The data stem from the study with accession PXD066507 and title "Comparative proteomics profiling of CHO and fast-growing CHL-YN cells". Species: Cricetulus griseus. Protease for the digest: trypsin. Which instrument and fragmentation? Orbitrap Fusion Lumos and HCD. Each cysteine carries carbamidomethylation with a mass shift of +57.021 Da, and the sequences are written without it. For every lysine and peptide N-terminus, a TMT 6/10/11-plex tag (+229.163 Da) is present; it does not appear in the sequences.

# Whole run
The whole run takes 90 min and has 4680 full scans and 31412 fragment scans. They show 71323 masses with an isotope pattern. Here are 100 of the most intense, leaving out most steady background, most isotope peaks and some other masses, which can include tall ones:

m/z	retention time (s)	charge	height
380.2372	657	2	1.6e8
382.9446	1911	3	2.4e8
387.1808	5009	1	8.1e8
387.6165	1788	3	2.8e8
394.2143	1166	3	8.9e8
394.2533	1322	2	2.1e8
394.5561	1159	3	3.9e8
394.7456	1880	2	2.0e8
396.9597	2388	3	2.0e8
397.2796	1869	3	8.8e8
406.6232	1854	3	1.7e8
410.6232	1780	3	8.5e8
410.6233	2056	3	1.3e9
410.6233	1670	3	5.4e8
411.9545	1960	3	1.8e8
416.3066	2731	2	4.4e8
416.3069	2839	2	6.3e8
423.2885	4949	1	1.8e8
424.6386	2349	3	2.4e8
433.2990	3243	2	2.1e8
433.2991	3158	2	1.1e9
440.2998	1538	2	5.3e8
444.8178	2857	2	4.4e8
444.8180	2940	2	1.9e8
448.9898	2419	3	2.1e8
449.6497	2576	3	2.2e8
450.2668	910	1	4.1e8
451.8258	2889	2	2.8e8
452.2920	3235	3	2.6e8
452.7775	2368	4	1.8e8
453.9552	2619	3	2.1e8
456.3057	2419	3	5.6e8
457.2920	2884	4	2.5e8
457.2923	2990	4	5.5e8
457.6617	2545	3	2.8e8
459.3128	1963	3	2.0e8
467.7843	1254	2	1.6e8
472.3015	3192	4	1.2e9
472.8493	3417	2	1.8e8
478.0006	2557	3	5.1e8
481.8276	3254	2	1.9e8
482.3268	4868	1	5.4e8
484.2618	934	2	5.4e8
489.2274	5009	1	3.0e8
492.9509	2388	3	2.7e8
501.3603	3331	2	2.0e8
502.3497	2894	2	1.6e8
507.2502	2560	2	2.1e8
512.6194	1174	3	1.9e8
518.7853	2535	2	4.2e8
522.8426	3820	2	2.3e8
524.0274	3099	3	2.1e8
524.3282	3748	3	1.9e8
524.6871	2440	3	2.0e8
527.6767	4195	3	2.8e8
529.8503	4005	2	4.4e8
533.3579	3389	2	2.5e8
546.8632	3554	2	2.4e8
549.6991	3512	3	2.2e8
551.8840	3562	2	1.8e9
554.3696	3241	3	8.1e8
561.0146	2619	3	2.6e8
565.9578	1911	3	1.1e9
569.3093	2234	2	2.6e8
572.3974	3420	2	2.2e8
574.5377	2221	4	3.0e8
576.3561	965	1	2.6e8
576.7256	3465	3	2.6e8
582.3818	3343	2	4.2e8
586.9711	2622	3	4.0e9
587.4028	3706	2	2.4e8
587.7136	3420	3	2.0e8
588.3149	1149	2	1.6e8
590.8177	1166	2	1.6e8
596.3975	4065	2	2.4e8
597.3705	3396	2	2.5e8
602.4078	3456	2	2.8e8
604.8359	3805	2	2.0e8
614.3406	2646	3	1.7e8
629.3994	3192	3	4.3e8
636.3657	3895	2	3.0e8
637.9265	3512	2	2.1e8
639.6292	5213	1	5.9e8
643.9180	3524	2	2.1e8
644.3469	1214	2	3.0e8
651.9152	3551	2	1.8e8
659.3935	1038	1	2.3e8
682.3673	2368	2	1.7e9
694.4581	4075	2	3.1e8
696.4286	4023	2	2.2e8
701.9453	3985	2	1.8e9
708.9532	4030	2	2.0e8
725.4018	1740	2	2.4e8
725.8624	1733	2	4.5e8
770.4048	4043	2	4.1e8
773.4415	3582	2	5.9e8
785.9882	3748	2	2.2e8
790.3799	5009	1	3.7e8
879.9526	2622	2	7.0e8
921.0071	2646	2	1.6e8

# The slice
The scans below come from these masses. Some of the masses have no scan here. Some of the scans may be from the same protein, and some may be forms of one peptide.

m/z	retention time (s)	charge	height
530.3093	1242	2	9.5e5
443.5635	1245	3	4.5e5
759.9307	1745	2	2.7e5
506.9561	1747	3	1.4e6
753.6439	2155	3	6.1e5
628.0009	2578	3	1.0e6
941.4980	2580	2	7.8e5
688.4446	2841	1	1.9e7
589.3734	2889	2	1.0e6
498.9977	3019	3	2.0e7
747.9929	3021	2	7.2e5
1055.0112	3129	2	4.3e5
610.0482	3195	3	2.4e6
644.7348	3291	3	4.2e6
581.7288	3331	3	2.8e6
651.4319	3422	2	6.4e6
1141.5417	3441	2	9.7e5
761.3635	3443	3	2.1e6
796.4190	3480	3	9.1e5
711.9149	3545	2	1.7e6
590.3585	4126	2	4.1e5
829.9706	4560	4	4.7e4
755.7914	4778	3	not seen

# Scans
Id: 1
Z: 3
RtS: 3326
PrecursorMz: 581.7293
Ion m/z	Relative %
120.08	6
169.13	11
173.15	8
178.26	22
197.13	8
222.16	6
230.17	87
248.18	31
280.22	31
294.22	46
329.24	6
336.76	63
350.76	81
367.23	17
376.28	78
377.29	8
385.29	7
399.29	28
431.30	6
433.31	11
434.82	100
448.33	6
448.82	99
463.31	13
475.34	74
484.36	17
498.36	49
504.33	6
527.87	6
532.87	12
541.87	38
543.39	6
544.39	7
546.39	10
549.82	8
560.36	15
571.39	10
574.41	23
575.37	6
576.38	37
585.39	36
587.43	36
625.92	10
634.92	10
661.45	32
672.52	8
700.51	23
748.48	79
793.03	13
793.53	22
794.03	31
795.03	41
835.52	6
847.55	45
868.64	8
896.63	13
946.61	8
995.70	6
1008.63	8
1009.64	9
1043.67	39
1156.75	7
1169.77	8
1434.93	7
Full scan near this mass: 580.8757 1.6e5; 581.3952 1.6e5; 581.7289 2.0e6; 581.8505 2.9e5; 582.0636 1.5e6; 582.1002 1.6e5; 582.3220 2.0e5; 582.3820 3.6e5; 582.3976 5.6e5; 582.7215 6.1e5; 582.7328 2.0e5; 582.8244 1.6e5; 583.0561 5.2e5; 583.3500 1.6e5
Explained peaks: 169.13 [PV-CO internal] | 197.13 [PV internal] | 230.17 [cleaved tag] | 294.22 [b(1)²⁺] | 350.76 [b(2)²⁺] | 376.28 [y(1)] | 399.29 [b(3)²⁺] | 448.82 [b(4)²⁺] | 475.34 [y(2)] | 498.36 [b(5)²⁺] | 532.87 [b(6)-H2O²⁺] | 541.87 [b(6)²⁺] | 574.41 [y(3)] | 576.38 [b(7)-H2O²⁺] | 585.39 [b(7)²⁺] | 587.43 [b(1)] | 625.92 [b(8)-H2O²⁺] | 634.92 [b(8)²⁺] | 661.45 [y(4)] | 672.52 [a(2)] | 700.51 [b(2)] | 748.48 [y(5)] | 847.55 [y(6)] | 868.64 [a(4)] | 896.63 [b(4)] | 946.61 [y(7)] | 995.70 [b(5)] | 1043.67 [y(8)] | 1156.75 [y(9)] | 1169.77 [b(7)]
Peptide candidates:
  KLPVVSSVVK (0.99)
Protein: Zinc finger CCCH domain-containing protein 14 (Zc3h14, A0A8C2M7M1)

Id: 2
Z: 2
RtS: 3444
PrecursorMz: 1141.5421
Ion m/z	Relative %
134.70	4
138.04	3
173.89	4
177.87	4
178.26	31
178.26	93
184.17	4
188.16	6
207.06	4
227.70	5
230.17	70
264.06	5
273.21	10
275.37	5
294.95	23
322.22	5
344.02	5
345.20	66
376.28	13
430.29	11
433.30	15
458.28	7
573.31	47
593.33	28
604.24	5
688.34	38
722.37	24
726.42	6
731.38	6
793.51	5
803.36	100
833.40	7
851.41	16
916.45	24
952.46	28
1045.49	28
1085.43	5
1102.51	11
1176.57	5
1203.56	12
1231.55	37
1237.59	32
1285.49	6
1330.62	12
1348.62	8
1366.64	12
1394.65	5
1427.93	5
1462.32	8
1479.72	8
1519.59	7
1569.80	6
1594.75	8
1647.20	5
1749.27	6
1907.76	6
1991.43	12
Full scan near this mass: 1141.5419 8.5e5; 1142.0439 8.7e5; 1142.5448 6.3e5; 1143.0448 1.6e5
Explained peaks: 230.17 [cleaved tag] | 345.20 [b(1)] | 376.28 [y(1)] | 430.29 [a(2)] | 433.30 [y(2)] | 458.28 [b(2)] | 573.31 [b(3)] | 593.33 [y(3)] | 688.34 [b(4)] | 722.37 [y(4)] | 803.36 [b(5)] | 833.40 [y(5)-H2O] | 851.41 [y(5)] | 916.45 [b(6)] | 952.46 [y(6)] | 1045.49 [b(7)] | 1102.51 [b(8)] | 1203.56 [a(9)] | 1231.55 [b(9)] | 1237.59 [y(9)] | 1330.62 [b(10)] | 1348.62 [y(10)-H2O] | 1366.64 [y(10)] | 1479.72 [y(11)] | 1594.75 [y(12)]
Peptide candidates:
  DIDDDLEGEVTEECGK (0.99)
Protein: Poly(U)-binding-splicing factor PUF60 (Puf60, A0A8C2MFY3)

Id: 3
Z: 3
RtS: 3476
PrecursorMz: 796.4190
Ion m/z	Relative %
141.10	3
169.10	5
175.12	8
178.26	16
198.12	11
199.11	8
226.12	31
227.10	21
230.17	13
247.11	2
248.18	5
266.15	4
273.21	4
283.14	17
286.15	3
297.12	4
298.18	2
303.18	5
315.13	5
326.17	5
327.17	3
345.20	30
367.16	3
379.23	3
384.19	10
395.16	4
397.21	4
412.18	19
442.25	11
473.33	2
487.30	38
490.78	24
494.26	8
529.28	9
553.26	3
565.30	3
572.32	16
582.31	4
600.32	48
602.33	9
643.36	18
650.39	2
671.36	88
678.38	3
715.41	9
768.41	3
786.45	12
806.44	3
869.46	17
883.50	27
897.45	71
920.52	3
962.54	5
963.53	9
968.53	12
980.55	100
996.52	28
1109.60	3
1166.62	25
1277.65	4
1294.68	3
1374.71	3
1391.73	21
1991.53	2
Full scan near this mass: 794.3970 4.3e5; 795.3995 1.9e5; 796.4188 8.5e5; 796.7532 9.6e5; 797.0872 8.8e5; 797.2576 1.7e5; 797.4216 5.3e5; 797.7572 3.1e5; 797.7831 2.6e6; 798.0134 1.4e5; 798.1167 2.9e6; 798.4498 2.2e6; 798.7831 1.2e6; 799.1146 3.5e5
Explained peaks: 141.10 [AP-CO internal] | 169.10 [AP internal] | 175.12 [y(1)] | 198.12 [PQ-CO internal] | 199.11 [PE-CO internal] | 226.12 [PQ internal] | 227.10 [PE internal] | 230.17 [cleaved tag] | 266.15 [PPA internal] | 283.14 [PQG internal] | 286.15 [y(2)-NH3] | 297.12 [QGE-H2O internal] | 303.18 [y(2)] | 315.13 [QGE internal] | 326.17 [PEV internal] | 327.17 [PSAA internal] | 345.20 [b(1)] | 379.23 [PPAL internal] | 397.21 [APEV internal] | 412.18 [PQGE internal] | 442.25 [b(2)] | 487.30 [y(4)] | 490.78 [y(9)²⁺] | 494.26 [PPALD internal] | 529.28 [b(3)] | 553.26 [PSAAPE internal] | 565.30 [PPALDA internal] | 572.32 [a(4)] | 582.31 [b(4)-H2O] | 600.32 [b(4)] | 602.33 [y(5)] | 643.36 [a(5)] | 671.36 [b(5)] | 715.41 [y(6)] | 768.41 [b(6)] | 786.45 [y(7)] | 869.46 [a(7)] | 883.50 [y(8)] | 897.45 [b(7)] | 962.54 [y(9)-H2O] | 963.53 [y(9)-NH3] | 968.53 [a(8)] | 980.55 [y(9)] | 996.52 [b(8)] | 1109.60 [y(10)] | 1166.62 [y(11)] | 1277.65 [y(12)-NH3] | 1294.68 [y(12)] | 1374.71 [y(13)-NH3] | 1391.73 [y(13)]
Peptide candidates:
  DPSAAPEVPQGEPPALDALQR (0.99)
Protein: Nuclear factor NF-kappa-B p100 subunit (Nfkb2, A0A9J7JKN4)

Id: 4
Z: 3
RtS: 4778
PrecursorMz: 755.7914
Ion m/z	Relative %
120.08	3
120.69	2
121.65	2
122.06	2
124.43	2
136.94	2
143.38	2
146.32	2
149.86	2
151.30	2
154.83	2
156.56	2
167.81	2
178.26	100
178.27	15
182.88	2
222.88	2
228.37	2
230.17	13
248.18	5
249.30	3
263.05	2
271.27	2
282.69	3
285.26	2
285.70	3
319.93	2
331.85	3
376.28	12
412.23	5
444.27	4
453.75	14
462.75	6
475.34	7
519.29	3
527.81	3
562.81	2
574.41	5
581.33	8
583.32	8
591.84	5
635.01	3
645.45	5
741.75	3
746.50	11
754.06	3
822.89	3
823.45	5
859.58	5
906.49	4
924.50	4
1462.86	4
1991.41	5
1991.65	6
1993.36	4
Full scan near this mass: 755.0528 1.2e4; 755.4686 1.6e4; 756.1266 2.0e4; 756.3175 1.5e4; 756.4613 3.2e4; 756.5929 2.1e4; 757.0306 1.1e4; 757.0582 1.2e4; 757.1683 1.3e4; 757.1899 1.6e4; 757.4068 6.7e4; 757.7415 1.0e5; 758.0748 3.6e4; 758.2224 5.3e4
Explained peaks: 230.17 [cleaved tag] | 376.28 [y(1)] | 412.23 [b(5)²⁺] | 444.27 [b(2)] | 453.75 [b(6)-H2O²⁺] | 462.75 [b(6)²⁺] | 475.34 [y(2)] | 519.29 [b(7)²⁺] | 574.41 [y(3)] | 581.33 [b(3)] | 583.32 [b(8)²⁺] | 645.45 [y(4)] | 746.50 [y(5)] | 823.45 [b(5)] | 859.58 [y(6)] | 906.49 [b(6)-H2O] | 924.50 [b(6)]
Peptide candidates:
  VDHLETIQQLLTAVVK (0.99)
Protein: YEATS domain-containing protein 2 (Yeats2, A0A9J7FZG6)

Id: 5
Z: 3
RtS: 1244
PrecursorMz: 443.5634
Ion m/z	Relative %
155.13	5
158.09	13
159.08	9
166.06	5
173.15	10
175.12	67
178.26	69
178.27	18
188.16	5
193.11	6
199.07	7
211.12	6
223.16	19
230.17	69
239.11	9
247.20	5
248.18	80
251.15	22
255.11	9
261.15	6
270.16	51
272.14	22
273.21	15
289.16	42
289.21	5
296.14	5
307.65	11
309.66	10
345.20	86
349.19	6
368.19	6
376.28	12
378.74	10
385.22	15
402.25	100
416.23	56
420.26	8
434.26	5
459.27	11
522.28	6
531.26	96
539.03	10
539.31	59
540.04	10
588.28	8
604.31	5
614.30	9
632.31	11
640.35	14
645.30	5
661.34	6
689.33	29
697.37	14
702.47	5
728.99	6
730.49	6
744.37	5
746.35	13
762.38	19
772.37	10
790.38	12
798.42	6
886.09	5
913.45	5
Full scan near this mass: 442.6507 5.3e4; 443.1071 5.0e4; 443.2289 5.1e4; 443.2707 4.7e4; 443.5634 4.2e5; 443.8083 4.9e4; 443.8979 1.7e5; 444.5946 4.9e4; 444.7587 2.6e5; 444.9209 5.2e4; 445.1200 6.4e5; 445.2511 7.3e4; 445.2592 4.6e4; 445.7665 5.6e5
Explained peaks: 158.09 [y(1)-NH3] | 159.08 [TG internal] | 175.12 [y(1)] | 211.12 [TH-CO internal] | 223.16 [HL-CO internal] | 230.17 [cleaved tag] | 239.11 [TH internal] | 251.15 [HL internal] | 270.16 [y(4)²⁺] | 272.14 [y(2)-NH3] | 289.16 [y(2)] | 296.14 [GTH internal] | 345.20 [b(1)] | 349.19 [y(6)²⁺] | 385.22 [y(3)-NH3] | 402.25 [y(3)] | 416.23 [b(2)] | 522.28 [y(4)-NH3] | 531.26 [b(3)] | 539.31 [y(4)] | 604.31 [a(4)] | 614.30 [b(4)-H2O] | 632.31 [b(4)] | 640.35 [y(5)] | 661.34 [a(5)] | 689.33 [b(5)] | 697.37 [y(6)] | 762.38 [a(6)] | 772.37 [b(6)-H2O] | 790.38 [b(6)] | 798.42 [y(7)] | 913.45 [y(8)]
Peptide candidates:
  N(deam)ADTGTHLNR (0.99)
Protein: Zinc finger CCCH domain-containing protein 14 (Zc3h14, A0A8C2M7M1)

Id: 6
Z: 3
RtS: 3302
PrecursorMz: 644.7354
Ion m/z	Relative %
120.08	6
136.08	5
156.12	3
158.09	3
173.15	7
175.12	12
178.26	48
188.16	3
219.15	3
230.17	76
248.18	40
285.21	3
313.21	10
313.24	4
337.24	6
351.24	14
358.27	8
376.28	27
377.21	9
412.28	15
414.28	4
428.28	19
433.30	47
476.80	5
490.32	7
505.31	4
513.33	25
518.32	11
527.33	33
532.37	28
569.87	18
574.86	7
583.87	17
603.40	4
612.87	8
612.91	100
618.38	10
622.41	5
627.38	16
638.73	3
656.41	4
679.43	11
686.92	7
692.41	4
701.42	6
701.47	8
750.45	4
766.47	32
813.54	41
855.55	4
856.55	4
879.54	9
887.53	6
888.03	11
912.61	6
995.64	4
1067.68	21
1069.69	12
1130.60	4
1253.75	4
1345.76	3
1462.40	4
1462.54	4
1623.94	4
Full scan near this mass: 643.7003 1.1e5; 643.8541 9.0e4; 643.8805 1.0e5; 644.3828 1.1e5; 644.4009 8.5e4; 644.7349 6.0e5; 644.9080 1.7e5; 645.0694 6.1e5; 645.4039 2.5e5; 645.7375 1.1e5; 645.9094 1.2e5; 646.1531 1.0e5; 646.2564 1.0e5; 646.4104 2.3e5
Explained peaks: 120.08 [Imm-F] | 230.17 [cleaved tag] | 351.24 [b(3)²⁺] | 358.27 [y(1)-H2O] | 376.28 [y(1)] | 428.28 [b(5)²⁺] | 433.30 [y(2)] | 476.80 [b(6)²⁺] | 518.32 [b(7)-H2O²⁺] | 527.33 [b(7)²⁺] | 532.37 [y(3)] | 574.86 [b(8)-H2O²⁺] | 583.87 [b(8)²⁺] | 618.38 [b(9)-H2O²⁺] | 627.38 [b(9)²⁺] | 638.73 [precursor-H2O³⁺] | 679.43 [y(4)] | 701.47 [b(3)] | 750.45 [b(11)²⁺] | 766.47 [y(5)] | 855.55 [b(5)] | 879.54 [y(6)] | 1253.75 [b(9)] | 1345.76 [y(12)]
Peptide candidates:
  KGGPGPTLSFVGK (0.99)
Protein: Telomerase RNA component interacting RNase (Trir, A0A3L7HZL9)

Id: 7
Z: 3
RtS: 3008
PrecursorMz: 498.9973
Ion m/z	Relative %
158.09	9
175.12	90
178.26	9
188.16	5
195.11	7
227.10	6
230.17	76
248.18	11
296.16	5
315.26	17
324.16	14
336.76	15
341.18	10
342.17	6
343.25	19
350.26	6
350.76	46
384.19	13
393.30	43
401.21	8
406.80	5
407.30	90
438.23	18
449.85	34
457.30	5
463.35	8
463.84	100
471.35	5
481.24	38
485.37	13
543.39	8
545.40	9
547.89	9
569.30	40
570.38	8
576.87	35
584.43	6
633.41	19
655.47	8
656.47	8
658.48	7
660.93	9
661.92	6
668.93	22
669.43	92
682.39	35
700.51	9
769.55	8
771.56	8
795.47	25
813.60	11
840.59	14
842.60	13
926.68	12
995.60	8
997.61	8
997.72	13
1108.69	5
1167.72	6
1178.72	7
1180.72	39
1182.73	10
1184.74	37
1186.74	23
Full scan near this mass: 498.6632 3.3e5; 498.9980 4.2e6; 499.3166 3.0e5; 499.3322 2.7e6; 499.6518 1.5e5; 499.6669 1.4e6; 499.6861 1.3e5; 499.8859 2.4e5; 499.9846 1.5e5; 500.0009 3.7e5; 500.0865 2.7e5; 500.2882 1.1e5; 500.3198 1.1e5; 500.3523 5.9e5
Explained peaks: 158.09 [y(1)-NH3] | 175.12 [y(1)] | 195.11 [PP internal] | 227.10 [PE internal] | 230.17 [cleaved tag] | 315.26 [a(1)] | 324.16 [PPE internal] | 343.25 [b(1)] | 350.76 [b(2)²⁺] | 384.19 [y(3)-NH3] | 401.21 [y(3)] | 407.30 [b(3)²⁺] | 463.84 [b(4)²⁺] | 471.35 [KI internal] | 481.24 [y(4)-NH3] | 547.89 [b(6)²⁺] | 569.30 [y(5)] | 576.87 [y(8)²⁺] | 584.43 [KII internal] | 655.47 [KIIA internal] | 660.93 [b(8)²⁺] | 682.39 [y(6)] | 700.51 [b(2)] | 795.47 [y(7)] | 813.60 [b(3)] | 926.68 [b(4)] | 997.72 [b(5)]
Peptide candidates:
  IKIIAPPER (0.99)
Protein: Actin, cytoplasmic 1 (ACTB, P48975)

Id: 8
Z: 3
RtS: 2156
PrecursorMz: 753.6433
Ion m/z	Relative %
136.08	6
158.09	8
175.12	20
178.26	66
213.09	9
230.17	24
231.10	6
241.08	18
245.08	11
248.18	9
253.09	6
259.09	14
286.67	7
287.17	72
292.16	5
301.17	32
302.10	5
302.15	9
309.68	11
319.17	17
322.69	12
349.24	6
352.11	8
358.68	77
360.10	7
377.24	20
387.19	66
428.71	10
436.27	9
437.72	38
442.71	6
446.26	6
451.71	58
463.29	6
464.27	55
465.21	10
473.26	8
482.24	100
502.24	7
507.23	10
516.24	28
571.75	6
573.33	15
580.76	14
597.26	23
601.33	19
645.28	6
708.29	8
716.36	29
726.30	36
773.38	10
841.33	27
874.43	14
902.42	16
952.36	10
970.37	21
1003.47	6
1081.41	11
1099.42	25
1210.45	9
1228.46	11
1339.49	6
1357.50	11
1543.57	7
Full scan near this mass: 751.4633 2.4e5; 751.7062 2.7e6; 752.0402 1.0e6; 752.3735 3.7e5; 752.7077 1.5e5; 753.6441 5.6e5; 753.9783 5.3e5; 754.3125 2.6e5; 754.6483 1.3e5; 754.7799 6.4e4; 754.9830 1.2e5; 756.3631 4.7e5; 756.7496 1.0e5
Explained peaks: 136.08 [Imm-Y] | 158.09 [y(1)-NH3] | 175.12 [y(1)] | 230.17 [cleaved tag] | 231.10 [EE-CO internal] | 241.08 [EE-H2O internal] | 245.08 [ED internal] | 253.09 [HD internal] | 259.09 [EE internal] | 292.16 [b(3)-H2O²⁺] | 301.17 [b(3)²⁺] | 302.10 [DGE internal] | 302.15 [y(3)-NH3] | 319.17 [y(3)] | 349.24 [a(1)] | 358.68 [b(4)²⁺] | 360.10 [DED internal] | 377.24 [b(1)] | 387.19 [b(5)²⁺] | 436.27 [a(2)] | 442.71 [b(6)-H2O²⁺] | 446.26 [b(2)-H2O] | 451.71 [b(6)²⁺] | 464.27 [b(2)] | 465.21 [y(4)-NH3] | 482.24 [y(4)] | 507.23 [b(7)-H2O²⁺] | 516.24 [b(7)²⁺] | 571.75 [b(8)-H2O²⁺] | 573.33 [a(3)] | 580.76 [b(8)²⁺] | 597.26 [y(5)] | 601.33 [b(3)] | 645.28 [b(9)²⁺] | 708.29 [y(6)-H2O] | 716.36 [b(4)] | 726.30 [y(6)] | 773.38 [b(5)] | 841.33 [y(7)] | 874.43 [a(6)] | 902.42 [b(6)] | 952.36 [y(8)-H2O] | 970.37 [y(8)] | 1081.41 [y(9)-H2O] | 1099.42 [y(9)] | 1210.45 [y(10)-H2O] | 1228.46 [y(10)] | 1339.49 [y(11)-H2O] | 1357.50 [y(11)] | 1543.57 [y(13)]
Peptide candidates:
  FSHDGEEEEEDEDYGSR (0.99)
Protein: Zinc finger CCCH domain-containing protein 14 (Zc3h14, A0A8C2M7M1)

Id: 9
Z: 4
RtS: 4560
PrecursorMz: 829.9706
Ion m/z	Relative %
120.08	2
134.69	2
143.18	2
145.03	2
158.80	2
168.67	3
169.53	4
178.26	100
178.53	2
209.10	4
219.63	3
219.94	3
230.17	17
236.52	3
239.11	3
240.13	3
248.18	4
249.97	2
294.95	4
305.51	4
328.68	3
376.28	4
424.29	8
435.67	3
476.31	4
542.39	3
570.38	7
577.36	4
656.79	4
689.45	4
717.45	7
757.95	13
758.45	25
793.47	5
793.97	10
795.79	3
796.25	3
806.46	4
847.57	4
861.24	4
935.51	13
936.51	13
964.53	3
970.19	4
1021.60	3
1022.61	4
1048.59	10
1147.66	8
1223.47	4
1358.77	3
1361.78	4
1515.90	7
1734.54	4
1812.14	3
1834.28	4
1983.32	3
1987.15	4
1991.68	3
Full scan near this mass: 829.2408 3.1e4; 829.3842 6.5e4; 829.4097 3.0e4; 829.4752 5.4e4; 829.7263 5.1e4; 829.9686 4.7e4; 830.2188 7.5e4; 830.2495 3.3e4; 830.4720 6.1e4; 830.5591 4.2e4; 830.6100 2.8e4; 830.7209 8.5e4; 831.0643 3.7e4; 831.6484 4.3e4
Explained peaks: 120.08 [Imm-F] | 230.17 [cleaved tag] | 240.13 [APA internal] | 376.28 [y(1)] | 424.29 [y(4)²⁺] | 476.31 [b(2)] | 577.36 [b(3)] | 757.95 [y(11)²⁺] | 793.47 [y(12)²⁺] | 806.46 [b(5)] | 847.57 [y(4)] | 935.51 [b(6)] | 936.51 [b(6) 13C] | 1048.59 [b(7)] | 1147.66 [b(8)]
Peptide candidates:
  VFTTQELVQAFTHAPAALEADKGGK (0.90)
Protein: Activator of 90 kDa heat shock protein ATPase homolog 1 (Ahsa1, G3H638)

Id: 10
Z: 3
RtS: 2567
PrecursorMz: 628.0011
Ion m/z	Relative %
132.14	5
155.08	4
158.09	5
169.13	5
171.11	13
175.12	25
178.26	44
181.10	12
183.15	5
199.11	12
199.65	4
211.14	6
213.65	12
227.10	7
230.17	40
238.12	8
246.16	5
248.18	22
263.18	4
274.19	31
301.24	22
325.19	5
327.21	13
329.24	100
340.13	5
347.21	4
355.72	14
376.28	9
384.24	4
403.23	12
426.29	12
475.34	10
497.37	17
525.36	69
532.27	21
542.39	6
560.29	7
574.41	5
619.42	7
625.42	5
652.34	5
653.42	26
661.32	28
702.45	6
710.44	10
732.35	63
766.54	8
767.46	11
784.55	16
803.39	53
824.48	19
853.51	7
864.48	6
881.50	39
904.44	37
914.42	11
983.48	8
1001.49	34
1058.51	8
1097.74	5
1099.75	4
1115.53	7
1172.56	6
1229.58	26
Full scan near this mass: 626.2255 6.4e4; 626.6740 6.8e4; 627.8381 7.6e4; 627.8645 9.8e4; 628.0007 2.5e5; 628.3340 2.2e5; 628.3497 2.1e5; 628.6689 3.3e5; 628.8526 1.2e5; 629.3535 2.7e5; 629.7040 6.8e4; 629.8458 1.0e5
Explained peaks: 155.08 [GP internal] | 158.09 [y(1)-NH3] | 171.11 [PT-CO internal] | 175.12 [y(1)] | 181.10 [PT-H2O internal] | 199.11 [PT internal] | 230.17 [cleaved tag] | 274.19 [y(2)] | 301.24 [a(1)] | 325.19 [PVQ internal] | 329.24 [b(1)] | 403.23 [y(3)] | 426.29 [b(2)] | 497.37 [a(3)] | 525.36 [b(3)] | 532.27 [y(4)] | 625.42 [a(4)] | 653.42 [b(4)] | 661.32 [y(5)] | 710.44 [b(5)] | 732.35 [y(6)] | 767.46 [b(6)] | 803.39 [y(7)] | 824.48 [b(7)] | 853.51 [a(8)] | 864.48 [b(8)-NH3] | 881.50 [b(8)] | 904.44 [y(8)] | 983.48 [y(9)-H2O] | 1001.49 [y(9)] | 1058.51 [y(10)] | 1115.53 [y(11)] | 1172.56 [y(12)] | 1229.58 [y(13)]
Peptide candidates:
  VPVQGGGGPTAAEEEVR (0.99)
Protein: O-acyltransferase (Dgat1, A0A8C2N2P0)

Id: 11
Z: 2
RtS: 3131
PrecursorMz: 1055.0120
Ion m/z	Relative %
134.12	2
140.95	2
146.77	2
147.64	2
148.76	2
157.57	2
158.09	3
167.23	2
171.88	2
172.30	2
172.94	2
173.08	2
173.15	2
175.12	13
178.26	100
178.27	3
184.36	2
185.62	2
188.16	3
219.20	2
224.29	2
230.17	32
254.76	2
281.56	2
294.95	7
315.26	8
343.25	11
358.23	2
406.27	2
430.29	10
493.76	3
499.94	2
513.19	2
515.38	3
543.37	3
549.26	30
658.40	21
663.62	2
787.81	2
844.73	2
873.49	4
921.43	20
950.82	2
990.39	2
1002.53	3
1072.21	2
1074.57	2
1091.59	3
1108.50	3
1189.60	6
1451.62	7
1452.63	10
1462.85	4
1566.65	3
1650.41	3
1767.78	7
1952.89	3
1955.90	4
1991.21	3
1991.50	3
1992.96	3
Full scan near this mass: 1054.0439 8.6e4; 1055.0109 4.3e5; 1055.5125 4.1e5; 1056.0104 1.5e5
Explained peaks: 158.09 [y(1)-NH3] | 175.12 [y(1)] | 230.17 [cleaved tag] | 315.26 [a(1)] | 343.25 [b(1)] | 430.29 [b(2)] | 515.38 [a(3)] | 543.37 [b(3)] | 549.26 [y(5)] | 658.40 [b(4)] | 873.49 [b(6)] | 921.43 [y(9)] | 1002.53 [b(7)] | 1451.62 [y(14)] | 1452.63 [y(14) 13C] | 1566.65 [y(15)]
Peptide candidates:
  LSLDSQEADSGLDSGTER (0.99)
Protein: Rho guanine nucleotide exchange factor 11 (Arhgef11, A0A9J7F408)

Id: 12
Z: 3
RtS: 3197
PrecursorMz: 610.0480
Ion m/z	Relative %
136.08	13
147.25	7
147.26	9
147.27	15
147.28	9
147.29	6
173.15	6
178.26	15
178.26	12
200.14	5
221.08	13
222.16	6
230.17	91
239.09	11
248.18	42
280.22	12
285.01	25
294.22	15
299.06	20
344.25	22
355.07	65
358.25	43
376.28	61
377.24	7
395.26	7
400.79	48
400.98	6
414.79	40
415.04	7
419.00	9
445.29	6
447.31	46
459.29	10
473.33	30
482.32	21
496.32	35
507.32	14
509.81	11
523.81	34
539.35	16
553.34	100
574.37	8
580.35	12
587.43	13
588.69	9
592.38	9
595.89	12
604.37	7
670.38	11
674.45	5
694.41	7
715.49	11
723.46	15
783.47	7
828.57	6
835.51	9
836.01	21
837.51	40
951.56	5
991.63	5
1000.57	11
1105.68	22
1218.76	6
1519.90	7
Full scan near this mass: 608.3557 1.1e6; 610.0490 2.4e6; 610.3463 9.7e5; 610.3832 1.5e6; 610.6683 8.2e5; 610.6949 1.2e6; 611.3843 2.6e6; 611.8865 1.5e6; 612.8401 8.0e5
Explained peaks: 136.08 [Imm-Y] | 230.17 [cleaved tag] | 294.22 [b(1)²⁺] | 358.25 [b(2)²⁺] | 376.28 [y(1)] | 414.79 [b(3)²⁺] | 447.31 [y(2)] | 496.32 [b(4)²⁺] | 553.34 [b(5)²⁺] | 587.43 [b(1)] | 604.37 [precursor-NH3³⁺] | 715.49 [b(2)] | 723.46 [y(4)] | 828.57 [b(3)] | 837.51 [y(5)] | 991.63 [b(4)] | 1000.57 [y(6)] | 1105.68 [b(5)] | 1218.76 [b(6)]
Peptide candidates:
  KQLYNIYAK (0.99)
Protein: ATP-dependent Clp protease proteolytic subunit (Clpp, G3HCK3)

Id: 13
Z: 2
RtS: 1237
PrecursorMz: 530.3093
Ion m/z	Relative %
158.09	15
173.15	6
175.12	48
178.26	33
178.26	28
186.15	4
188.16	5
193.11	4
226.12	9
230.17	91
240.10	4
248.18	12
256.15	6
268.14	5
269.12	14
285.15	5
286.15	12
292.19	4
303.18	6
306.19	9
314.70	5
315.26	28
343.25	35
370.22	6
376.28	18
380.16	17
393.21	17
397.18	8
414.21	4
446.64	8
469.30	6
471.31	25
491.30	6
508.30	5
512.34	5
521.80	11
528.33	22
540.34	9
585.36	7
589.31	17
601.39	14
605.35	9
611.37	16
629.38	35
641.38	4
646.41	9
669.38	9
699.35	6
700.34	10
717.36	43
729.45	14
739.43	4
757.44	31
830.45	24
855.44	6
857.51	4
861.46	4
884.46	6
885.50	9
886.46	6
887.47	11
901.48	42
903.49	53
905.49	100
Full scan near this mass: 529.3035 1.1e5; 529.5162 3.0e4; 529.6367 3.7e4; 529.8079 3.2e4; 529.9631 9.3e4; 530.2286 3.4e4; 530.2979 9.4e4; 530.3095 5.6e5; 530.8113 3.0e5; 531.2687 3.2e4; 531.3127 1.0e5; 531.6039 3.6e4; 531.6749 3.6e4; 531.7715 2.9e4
Explained peaks: 158.09 [y(1)-NH3] | 175.12 [y(1)] | 230.17 [cleaved tag] | 286.15 [y(2)-NH3] | 303.18 [y(2)] | 315.26 [a(1)] | 343.25 [b(1)] | 414.21 [y(3)-NH3] | 471.31 [b(2)] | 521.80 [precursor-NH3²⁺] | 528.33 [b(3)] | 589.31 [y(5)] | 601.39 [a(4)] | 611.37 [b(4)-H2O] | 629.38 [b(4)] | 699.35 [y(6)-H2O] | 700.34 [y(6)-NH3] | 717.36 [y(6)] | 729.45 [a(5)] | 739.43 [b(5)-H2O] | 757.44 [b(5)] | 857.51 [a(6)] | 885.50 [b(6)]
Peptide candidates:
  IQGTQQR (0.99)
Protein: Zinc finger CCCH domain-containing protein 14 (Zc3h14, A0A8C2M7M1)

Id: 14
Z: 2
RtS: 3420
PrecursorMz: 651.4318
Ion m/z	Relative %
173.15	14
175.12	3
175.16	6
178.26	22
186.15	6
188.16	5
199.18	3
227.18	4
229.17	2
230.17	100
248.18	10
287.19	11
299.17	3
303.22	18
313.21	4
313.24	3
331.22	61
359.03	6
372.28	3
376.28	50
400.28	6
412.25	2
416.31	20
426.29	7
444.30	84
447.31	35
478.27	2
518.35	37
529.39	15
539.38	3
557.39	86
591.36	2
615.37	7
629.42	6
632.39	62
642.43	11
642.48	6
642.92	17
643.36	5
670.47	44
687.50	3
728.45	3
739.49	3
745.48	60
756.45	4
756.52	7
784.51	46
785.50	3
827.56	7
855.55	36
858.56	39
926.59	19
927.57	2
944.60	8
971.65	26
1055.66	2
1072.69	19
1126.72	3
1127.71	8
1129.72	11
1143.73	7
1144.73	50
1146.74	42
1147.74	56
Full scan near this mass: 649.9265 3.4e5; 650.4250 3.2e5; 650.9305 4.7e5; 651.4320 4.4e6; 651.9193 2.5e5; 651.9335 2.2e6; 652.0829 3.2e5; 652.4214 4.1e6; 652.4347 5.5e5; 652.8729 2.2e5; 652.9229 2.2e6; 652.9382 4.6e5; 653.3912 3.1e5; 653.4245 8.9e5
Explained peaks: 199.18 [LL-CO internal] | 227.18 [LL internal] | 230.17 [cleaved tag] | 299.17 [LNA internal] | 303.22 [a(1)] | 331.22 [b(1)] | 376.28 [y(1)] | 412.25 [LLNA internal] | 416.31 [a(2)] | 426.29 [b(2)-H2O] | 444.30 [b(2)] | 447.31 [y(2)] | 518.35 [y(3)] | 529.39 [a(3)] | 539.38 [b(3)-H2O] | 557.39 [b(3)] | 615.37 [y(4)-NH3] | 632.39 [y(4)] | 642.43 [precursor-H2O²⁺] | 642.48 [a(4)] | 642.92 [precursor-NH3²⁺] | 670.47 [b(4)] | 728.45 [y(5)-NH3] | 745.48 [y(5)] | 756.52 [a(5)] | 784.51 [b(5)] | 827.56 [a(6)] | 855.55 [b(6)] | 858.56 [y(6)] | 926.59 [b(7)] | 971.65 [y(7)]
Peptide candidates:
  TLLLNAAK (0.99)
Protein: Nuclear factor NF-kappa-B p100 subunit (Nfkb2, A0A9J7JKN4)

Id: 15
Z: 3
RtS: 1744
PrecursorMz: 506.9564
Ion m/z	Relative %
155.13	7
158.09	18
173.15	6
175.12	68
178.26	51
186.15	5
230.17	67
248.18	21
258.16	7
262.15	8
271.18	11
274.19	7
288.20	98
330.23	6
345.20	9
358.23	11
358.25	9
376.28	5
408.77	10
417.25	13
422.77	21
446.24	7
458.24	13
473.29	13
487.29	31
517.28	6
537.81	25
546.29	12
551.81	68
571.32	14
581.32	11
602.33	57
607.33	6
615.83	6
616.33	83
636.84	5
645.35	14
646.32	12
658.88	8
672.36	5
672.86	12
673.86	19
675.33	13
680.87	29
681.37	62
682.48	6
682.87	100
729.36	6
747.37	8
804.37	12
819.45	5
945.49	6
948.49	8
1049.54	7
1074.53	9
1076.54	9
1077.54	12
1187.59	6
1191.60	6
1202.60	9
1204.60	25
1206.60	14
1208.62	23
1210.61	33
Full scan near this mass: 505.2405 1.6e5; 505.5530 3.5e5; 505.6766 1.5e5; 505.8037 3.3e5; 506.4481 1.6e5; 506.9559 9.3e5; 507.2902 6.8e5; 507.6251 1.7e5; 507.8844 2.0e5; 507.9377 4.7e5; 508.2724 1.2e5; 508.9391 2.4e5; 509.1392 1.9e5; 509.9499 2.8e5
Explained peaks: 158.09 [y(1)-NH3] | 175.12 [y(1)] | 230.17 [cleaved tag] | 271.18 [y(2)-NH3] | 288.20 [y(2)] | 330.23 [a(1)] | 358.23 [b(1)] | 358.25 [b(2)²⁺] | 417.25 [y(3)] | 422.77 [b(3)²⁺] | 487.29 [b(4)²⁺] | 546.29 [y(4)] | 551.81 [b(5)²⁺] | 581.32 [y(7)²⁺] | 607.33 [b(6)-H2O²⁺] | 616.33 [b(6)²⁺] | 675.33 [y(5)] | 804.37 [y(6)]
Peptide candidates:
  QKEEEELR (0.99)
Protein: IQ calmodulin-binding motif-containing protein 1 (Iqcb1, G3HAJ2)

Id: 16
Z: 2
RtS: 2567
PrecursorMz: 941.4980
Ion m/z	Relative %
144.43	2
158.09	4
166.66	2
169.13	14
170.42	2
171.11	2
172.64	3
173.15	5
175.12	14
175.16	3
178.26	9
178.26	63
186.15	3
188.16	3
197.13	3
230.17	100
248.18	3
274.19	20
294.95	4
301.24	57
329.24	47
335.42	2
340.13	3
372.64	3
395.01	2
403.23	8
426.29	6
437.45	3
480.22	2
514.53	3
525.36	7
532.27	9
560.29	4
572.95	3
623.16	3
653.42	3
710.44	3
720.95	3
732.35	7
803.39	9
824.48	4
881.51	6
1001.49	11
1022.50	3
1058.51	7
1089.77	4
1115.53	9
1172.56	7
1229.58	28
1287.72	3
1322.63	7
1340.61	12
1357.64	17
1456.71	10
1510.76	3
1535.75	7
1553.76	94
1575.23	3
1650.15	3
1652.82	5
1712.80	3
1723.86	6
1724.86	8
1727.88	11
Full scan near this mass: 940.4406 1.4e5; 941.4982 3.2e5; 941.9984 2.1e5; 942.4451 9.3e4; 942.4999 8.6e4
Same neutral mass as scan 10, in a different charge state and at about the same time. The peaks in common include scan 10's y(4), y(6), y(7), y(9), y(10), y(11), y(12) and y(13).
Explained peaks: 158.09 [y(1)-NH3] | 169.13 [PV-CO internal] | 175.12 [y(1)] | 197.13 [PV internal] | 230.17 [cleaved tag] | 274.19 [y(2)] | 301.24 [a(1)] | 329.24 [b(1)] | 403.23 [y(3)] | 426.29 [b(2)] | 525.36 [b(3)] | 532.27 [y(4)] | 653.42 [b(4)] | 710.44 [b(5)] | 732.35 [y(6)] | 803.39 [y(7)] | 824.48 [b(7)] | 881.51 [b(8)] | 1001.49 [y(9)] | 1058.51 [y(10)] | 1115.53 [y(11)] | 1172.56 [y(12)] | 1229.58 [y(13)] | 1340.61 [y(14)-NH3] | 1357.64 [y(14)] | 1456.71 [y(15)] | 1535.75 [y(16)-H2O] | 1553.76 [y(16)]
Peptide candidates:
  VPVQGGGGPTAAEEEVR (0.99)
Protein: O-acyltransferase (Dgat1, A0A8C2N2P0)

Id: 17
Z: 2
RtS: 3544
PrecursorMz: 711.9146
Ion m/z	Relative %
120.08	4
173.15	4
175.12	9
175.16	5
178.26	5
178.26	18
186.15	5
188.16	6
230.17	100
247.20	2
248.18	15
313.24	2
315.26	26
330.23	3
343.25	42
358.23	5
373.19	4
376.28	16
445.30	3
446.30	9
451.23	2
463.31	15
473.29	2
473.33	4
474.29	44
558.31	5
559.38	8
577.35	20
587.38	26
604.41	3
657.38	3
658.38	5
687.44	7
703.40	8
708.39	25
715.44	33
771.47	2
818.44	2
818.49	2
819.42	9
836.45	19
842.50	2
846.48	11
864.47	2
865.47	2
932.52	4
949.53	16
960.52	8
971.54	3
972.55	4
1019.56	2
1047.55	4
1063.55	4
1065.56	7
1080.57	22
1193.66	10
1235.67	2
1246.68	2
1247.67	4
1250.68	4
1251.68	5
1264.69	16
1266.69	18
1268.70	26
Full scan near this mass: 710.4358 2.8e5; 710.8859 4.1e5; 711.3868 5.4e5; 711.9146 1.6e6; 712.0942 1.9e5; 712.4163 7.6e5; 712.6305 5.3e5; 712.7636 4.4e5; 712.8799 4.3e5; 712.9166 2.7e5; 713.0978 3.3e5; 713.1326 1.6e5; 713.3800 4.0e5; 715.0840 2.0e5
Explained peaks: 230.17 [cleaved tag] | 315.26 [a(1)] | 343.25 [b(1)] | 373.19 [MLQ internal] | 376.28 [y(1)] | 445.30 [y(2)-H2O] | 446.30 [a(2)] | 463.31 [y(2)] | 474.29 [b(2)] | 559.38 [a(3)] | 577.35 [y(3)] | 587.38 [b(3)] | 687.44 [a(4)] | 703.40 [precursor-NH3²⁺] | 708.39 [y(4)] | 715.44 [b(4)] | 818.44 [y(5)-H2O] | 818.49 [a(5)] | 819.42 [y(5)-NH3] | 836.45 [y(5)] | 846.48 [b(5)] | 932.52 [a(6)] | 949.53 [y(6)] | 960.52 [b(6)] | 1019.56 [a(7)] | 1047.55 [b(7)] | 1063.55 [y(7)-NH3] | 1080.57 [y(7)]
Peptide candidates:
  LMLQMNSK (0.99)
Protein: M-phase phosphoprotein 6 (H671_3g10248, A0A061IDT6)

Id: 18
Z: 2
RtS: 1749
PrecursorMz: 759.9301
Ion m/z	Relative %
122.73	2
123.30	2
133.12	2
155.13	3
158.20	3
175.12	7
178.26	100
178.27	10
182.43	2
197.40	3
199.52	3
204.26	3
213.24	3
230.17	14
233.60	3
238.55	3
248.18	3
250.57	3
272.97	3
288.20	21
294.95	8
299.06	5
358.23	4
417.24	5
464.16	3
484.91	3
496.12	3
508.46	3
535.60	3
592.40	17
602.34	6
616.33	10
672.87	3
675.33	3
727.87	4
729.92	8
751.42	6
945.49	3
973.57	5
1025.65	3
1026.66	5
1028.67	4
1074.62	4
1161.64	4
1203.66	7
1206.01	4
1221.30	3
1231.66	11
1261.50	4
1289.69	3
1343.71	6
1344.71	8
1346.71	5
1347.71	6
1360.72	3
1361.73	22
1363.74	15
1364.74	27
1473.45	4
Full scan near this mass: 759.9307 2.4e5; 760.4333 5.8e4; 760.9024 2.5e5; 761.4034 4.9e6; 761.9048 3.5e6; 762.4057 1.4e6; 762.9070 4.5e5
Same neutral mass as scan 15, in a different charge state and at about the same time. Recurring here: that scan's b(1), b(6)²⁺, y(1), y(2), y(3) and y(5).
Explained peaks: 175.12 [y(1)] | 230.17 [cleaved tag] | 288.20 [y(2)] | 358.23 [b(1)] | 417.24 [y(3)] | 616.33 [b(6)²⁺] | 672.87 [b(7)²⁺] | 675.33 [y(5)] | 751.42 [precursor-NH3²⁺] | 973.57 [b(4)] | 1161.64 [y(7)] | 1203.66 [a(6)] | 1231.66 [b(6)]
Peptide candidates:
  QKEEEELR (0.98)
Protein: IQ calmodulin-binding motif-containing protein 1 (Iqcb1, G3HAJ2)

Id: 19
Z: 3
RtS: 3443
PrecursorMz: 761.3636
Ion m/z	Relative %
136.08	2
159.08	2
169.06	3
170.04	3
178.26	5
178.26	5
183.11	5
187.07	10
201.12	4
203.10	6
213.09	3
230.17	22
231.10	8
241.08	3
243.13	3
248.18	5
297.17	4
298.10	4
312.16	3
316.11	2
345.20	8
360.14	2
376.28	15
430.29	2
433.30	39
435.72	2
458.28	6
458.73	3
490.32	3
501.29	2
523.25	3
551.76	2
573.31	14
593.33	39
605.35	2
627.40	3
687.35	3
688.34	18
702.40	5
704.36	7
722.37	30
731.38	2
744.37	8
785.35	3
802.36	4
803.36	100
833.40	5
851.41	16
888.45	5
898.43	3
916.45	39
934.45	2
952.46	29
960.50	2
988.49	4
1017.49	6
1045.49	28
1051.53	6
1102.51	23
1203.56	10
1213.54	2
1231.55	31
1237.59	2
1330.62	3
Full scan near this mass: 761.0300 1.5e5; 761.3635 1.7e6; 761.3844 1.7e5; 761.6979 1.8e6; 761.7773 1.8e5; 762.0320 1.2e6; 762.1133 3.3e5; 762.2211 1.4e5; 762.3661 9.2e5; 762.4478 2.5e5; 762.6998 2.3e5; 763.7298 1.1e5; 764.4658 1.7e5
The same neutral mass as scan 2, in a different charge state and at about the same time. Recurring here: that scan's b(10), y(1), y(2), y(3), y(4), y(5), y(6) and y(9).
Explained peaks: 159.08 [EG-CO internal] | 169.06 [EG-H2O internal] | 183.11 [VT-H2O internal] | 187.07 [EG internal] | 201.12 [VT internal] | 203.10 [TE-CO internal] | 213.09 [TE-H2O internal] | 230.17 [cleaved tag] | 231.10 [TE internal] | 243.13 [LE internal] | 297.17 [y(3)²⁺] | 298.10 [EGE-H2O internal] | 316.11 [EGE internal] | 345.20 [b(1)] | 360.14 [TEE internal] | 376.28 [y(1)] | 430.29 [a(2)] | 433.30 [y(2)] | 458.28 [b(2)] | 573.31 [b(3)] | 593.33 [y(3)] | 688.34 [b(4)] | 704.36 [y(4)-H2O] | 722.37 [y(4)] | 785.35 [b(5)-H2O] | 803.36 [b(5)] | 833.40 [y(5)-H2O] | 851.41 [y(5)] | 888.45 [a(6)] | 898.43 [b(6)-H2O] | 916.45 [b(6)] | 934.45 [y(6)-H2O] | 952.46 [y(6)] | 1017.49 [a(7)] | 1045.49 [b(7)] | 1051.53 [y(7)] | 1102.51 [b(8)] | 1203.56 [a(9)] | 1213.54 [b(9)-H2O] | 1231.55 [b(9)] | 1237.59 [y(9)] | 1330.62 [b(10)]
Peptide candidates:
  DIDDDLEGEVTEECGK (0.99)
Protein: Poly(U)-binding-splicing factor PUF60 (Puf60, A0A8C2MFY3)

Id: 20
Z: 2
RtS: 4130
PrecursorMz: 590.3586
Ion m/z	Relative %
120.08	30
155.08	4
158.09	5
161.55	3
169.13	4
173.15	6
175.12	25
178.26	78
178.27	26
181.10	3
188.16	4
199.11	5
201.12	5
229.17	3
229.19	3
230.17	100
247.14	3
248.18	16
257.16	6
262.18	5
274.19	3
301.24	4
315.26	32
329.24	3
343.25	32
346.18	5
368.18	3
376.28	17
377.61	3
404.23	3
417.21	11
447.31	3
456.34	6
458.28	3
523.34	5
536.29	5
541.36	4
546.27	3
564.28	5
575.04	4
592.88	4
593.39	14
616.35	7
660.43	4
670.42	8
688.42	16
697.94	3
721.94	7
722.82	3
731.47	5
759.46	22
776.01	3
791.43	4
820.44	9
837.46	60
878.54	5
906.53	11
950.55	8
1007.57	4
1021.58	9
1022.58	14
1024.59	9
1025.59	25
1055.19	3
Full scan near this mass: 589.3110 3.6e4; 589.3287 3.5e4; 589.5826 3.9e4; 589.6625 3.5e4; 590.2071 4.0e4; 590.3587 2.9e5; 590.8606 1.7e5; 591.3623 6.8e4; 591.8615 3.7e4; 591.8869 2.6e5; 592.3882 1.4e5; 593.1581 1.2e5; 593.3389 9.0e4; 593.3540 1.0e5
Explained peaks: 120.08 [Imm-F] | 158.09 [y(1)-NH3] | 175.12 [y(1)] | 230.17 [cleaved tag] | 257.16 [y(2)-NH3] | 274.19 [y(2)] | 315.26 [a(1)] | 343.25 [b(1)] | 346.18 [PTF internal] | 404.23 [y(3)-NH3] | 417.21 [PTFA internal] | 523.34 [b(3)-H2O] | 541.36 [b(3)] | 564.28 [PTFAF internal] | 660.43 [a(4)] | 688.42 [b(4)] | 731.47 [a(5)] | 759.46 [b(5)] | 820.44 [y(7)-NH3] | 837.46 [y(7)] | 878.54 [a(6)] | 906.53 [b(6)]
Peptide candidates:
  LPTFAFVR (0.90)
Protein: Up-regulator of cell proliferation (Urgcp, A0A9J7J6E6)

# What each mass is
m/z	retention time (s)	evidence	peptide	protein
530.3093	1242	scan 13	IQGTQQR	Zc3h14
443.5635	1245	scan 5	N(deam)ADTGTHLNR	Zc3h14
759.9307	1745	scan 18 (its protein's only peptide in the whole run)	QKEEEELR	Iqcb1 (rests on one peptide)
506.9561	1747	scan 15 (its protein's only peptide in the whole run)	QKEEEELR	Iqcb1 (rests on one peptide)
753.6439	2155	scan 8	FSHDGEEEEEDEDYGSR	Zc3h14
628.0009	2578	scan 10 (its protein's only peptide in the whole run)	VPVQGGGGPTAAEEEVR	Dgat1 (rests on one peptide)
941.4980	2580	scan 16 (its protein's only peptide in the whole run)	VPVQGGGGPTAAEEEVR	Dgat1 (rests on one peptide)
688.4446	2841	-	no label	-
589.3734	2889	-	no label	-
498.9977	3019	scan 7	IKIIAPPER	ACTB
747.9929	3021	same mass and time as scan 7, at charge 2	IKIIAPPER	ACTB
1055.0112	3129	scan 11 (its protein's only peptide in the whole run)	LSLDSQEADSGLDSGTER	Arhgef11 (rests on one peptide)
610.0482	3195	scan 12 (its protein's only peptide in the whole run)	KQLYNIYAK	Clpp (rests on one peptide)
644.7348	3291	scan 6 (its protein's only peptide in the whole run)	KGGPGPTLSFVGK	Trir (rests on one peptide)
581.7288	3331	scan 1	KLPVVSSVVK	Zc3h14
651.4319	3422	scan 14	TLLLNAAK	Nfkb2
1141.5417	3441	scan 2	DIDDDLEGEVTEECGK	Puf60
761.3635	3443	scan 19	DIDDDLEGEVTEECGK	Puf60
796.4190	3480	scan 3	DPSAAPEVPQGEPPALDALQR	Nfkb2
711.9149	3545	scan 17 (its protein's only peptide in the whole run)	LMLQMNSK	M-phase phosphoprotein 6 (A0A061IDT6) (rests on one peptide)
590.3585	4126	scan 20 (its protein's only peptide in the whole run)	LPTFAFVR	Urgcp (rests on one peptide)
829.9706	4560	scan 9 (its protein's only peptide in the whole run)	VFTTQELVQAFTHAPAALEADKGGK	Ahsa1 (rests on one peptide)
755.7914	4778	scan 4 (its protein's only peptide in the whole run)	VDHLETIQQLLTAVVK	Yeats2 (rests on one peptide)

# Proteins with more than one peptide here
- Scans 1, 5, 8 and 13: 4 peptides of Zinc finger CCCH domain-containing protein 14 (Zc3h14, A0A8C2M7M1). These scans cover residues 222-231, 295-304, 308-324 and 425-431 of its 736 residues.
- Scans 3 and 14: 2 peptides of Nuclear factor NF-kappa-B p100 subunit (Nfkb2, A0A9J7JKN4). These scans cover residues 424-444 and 746-753 of its 902 residues.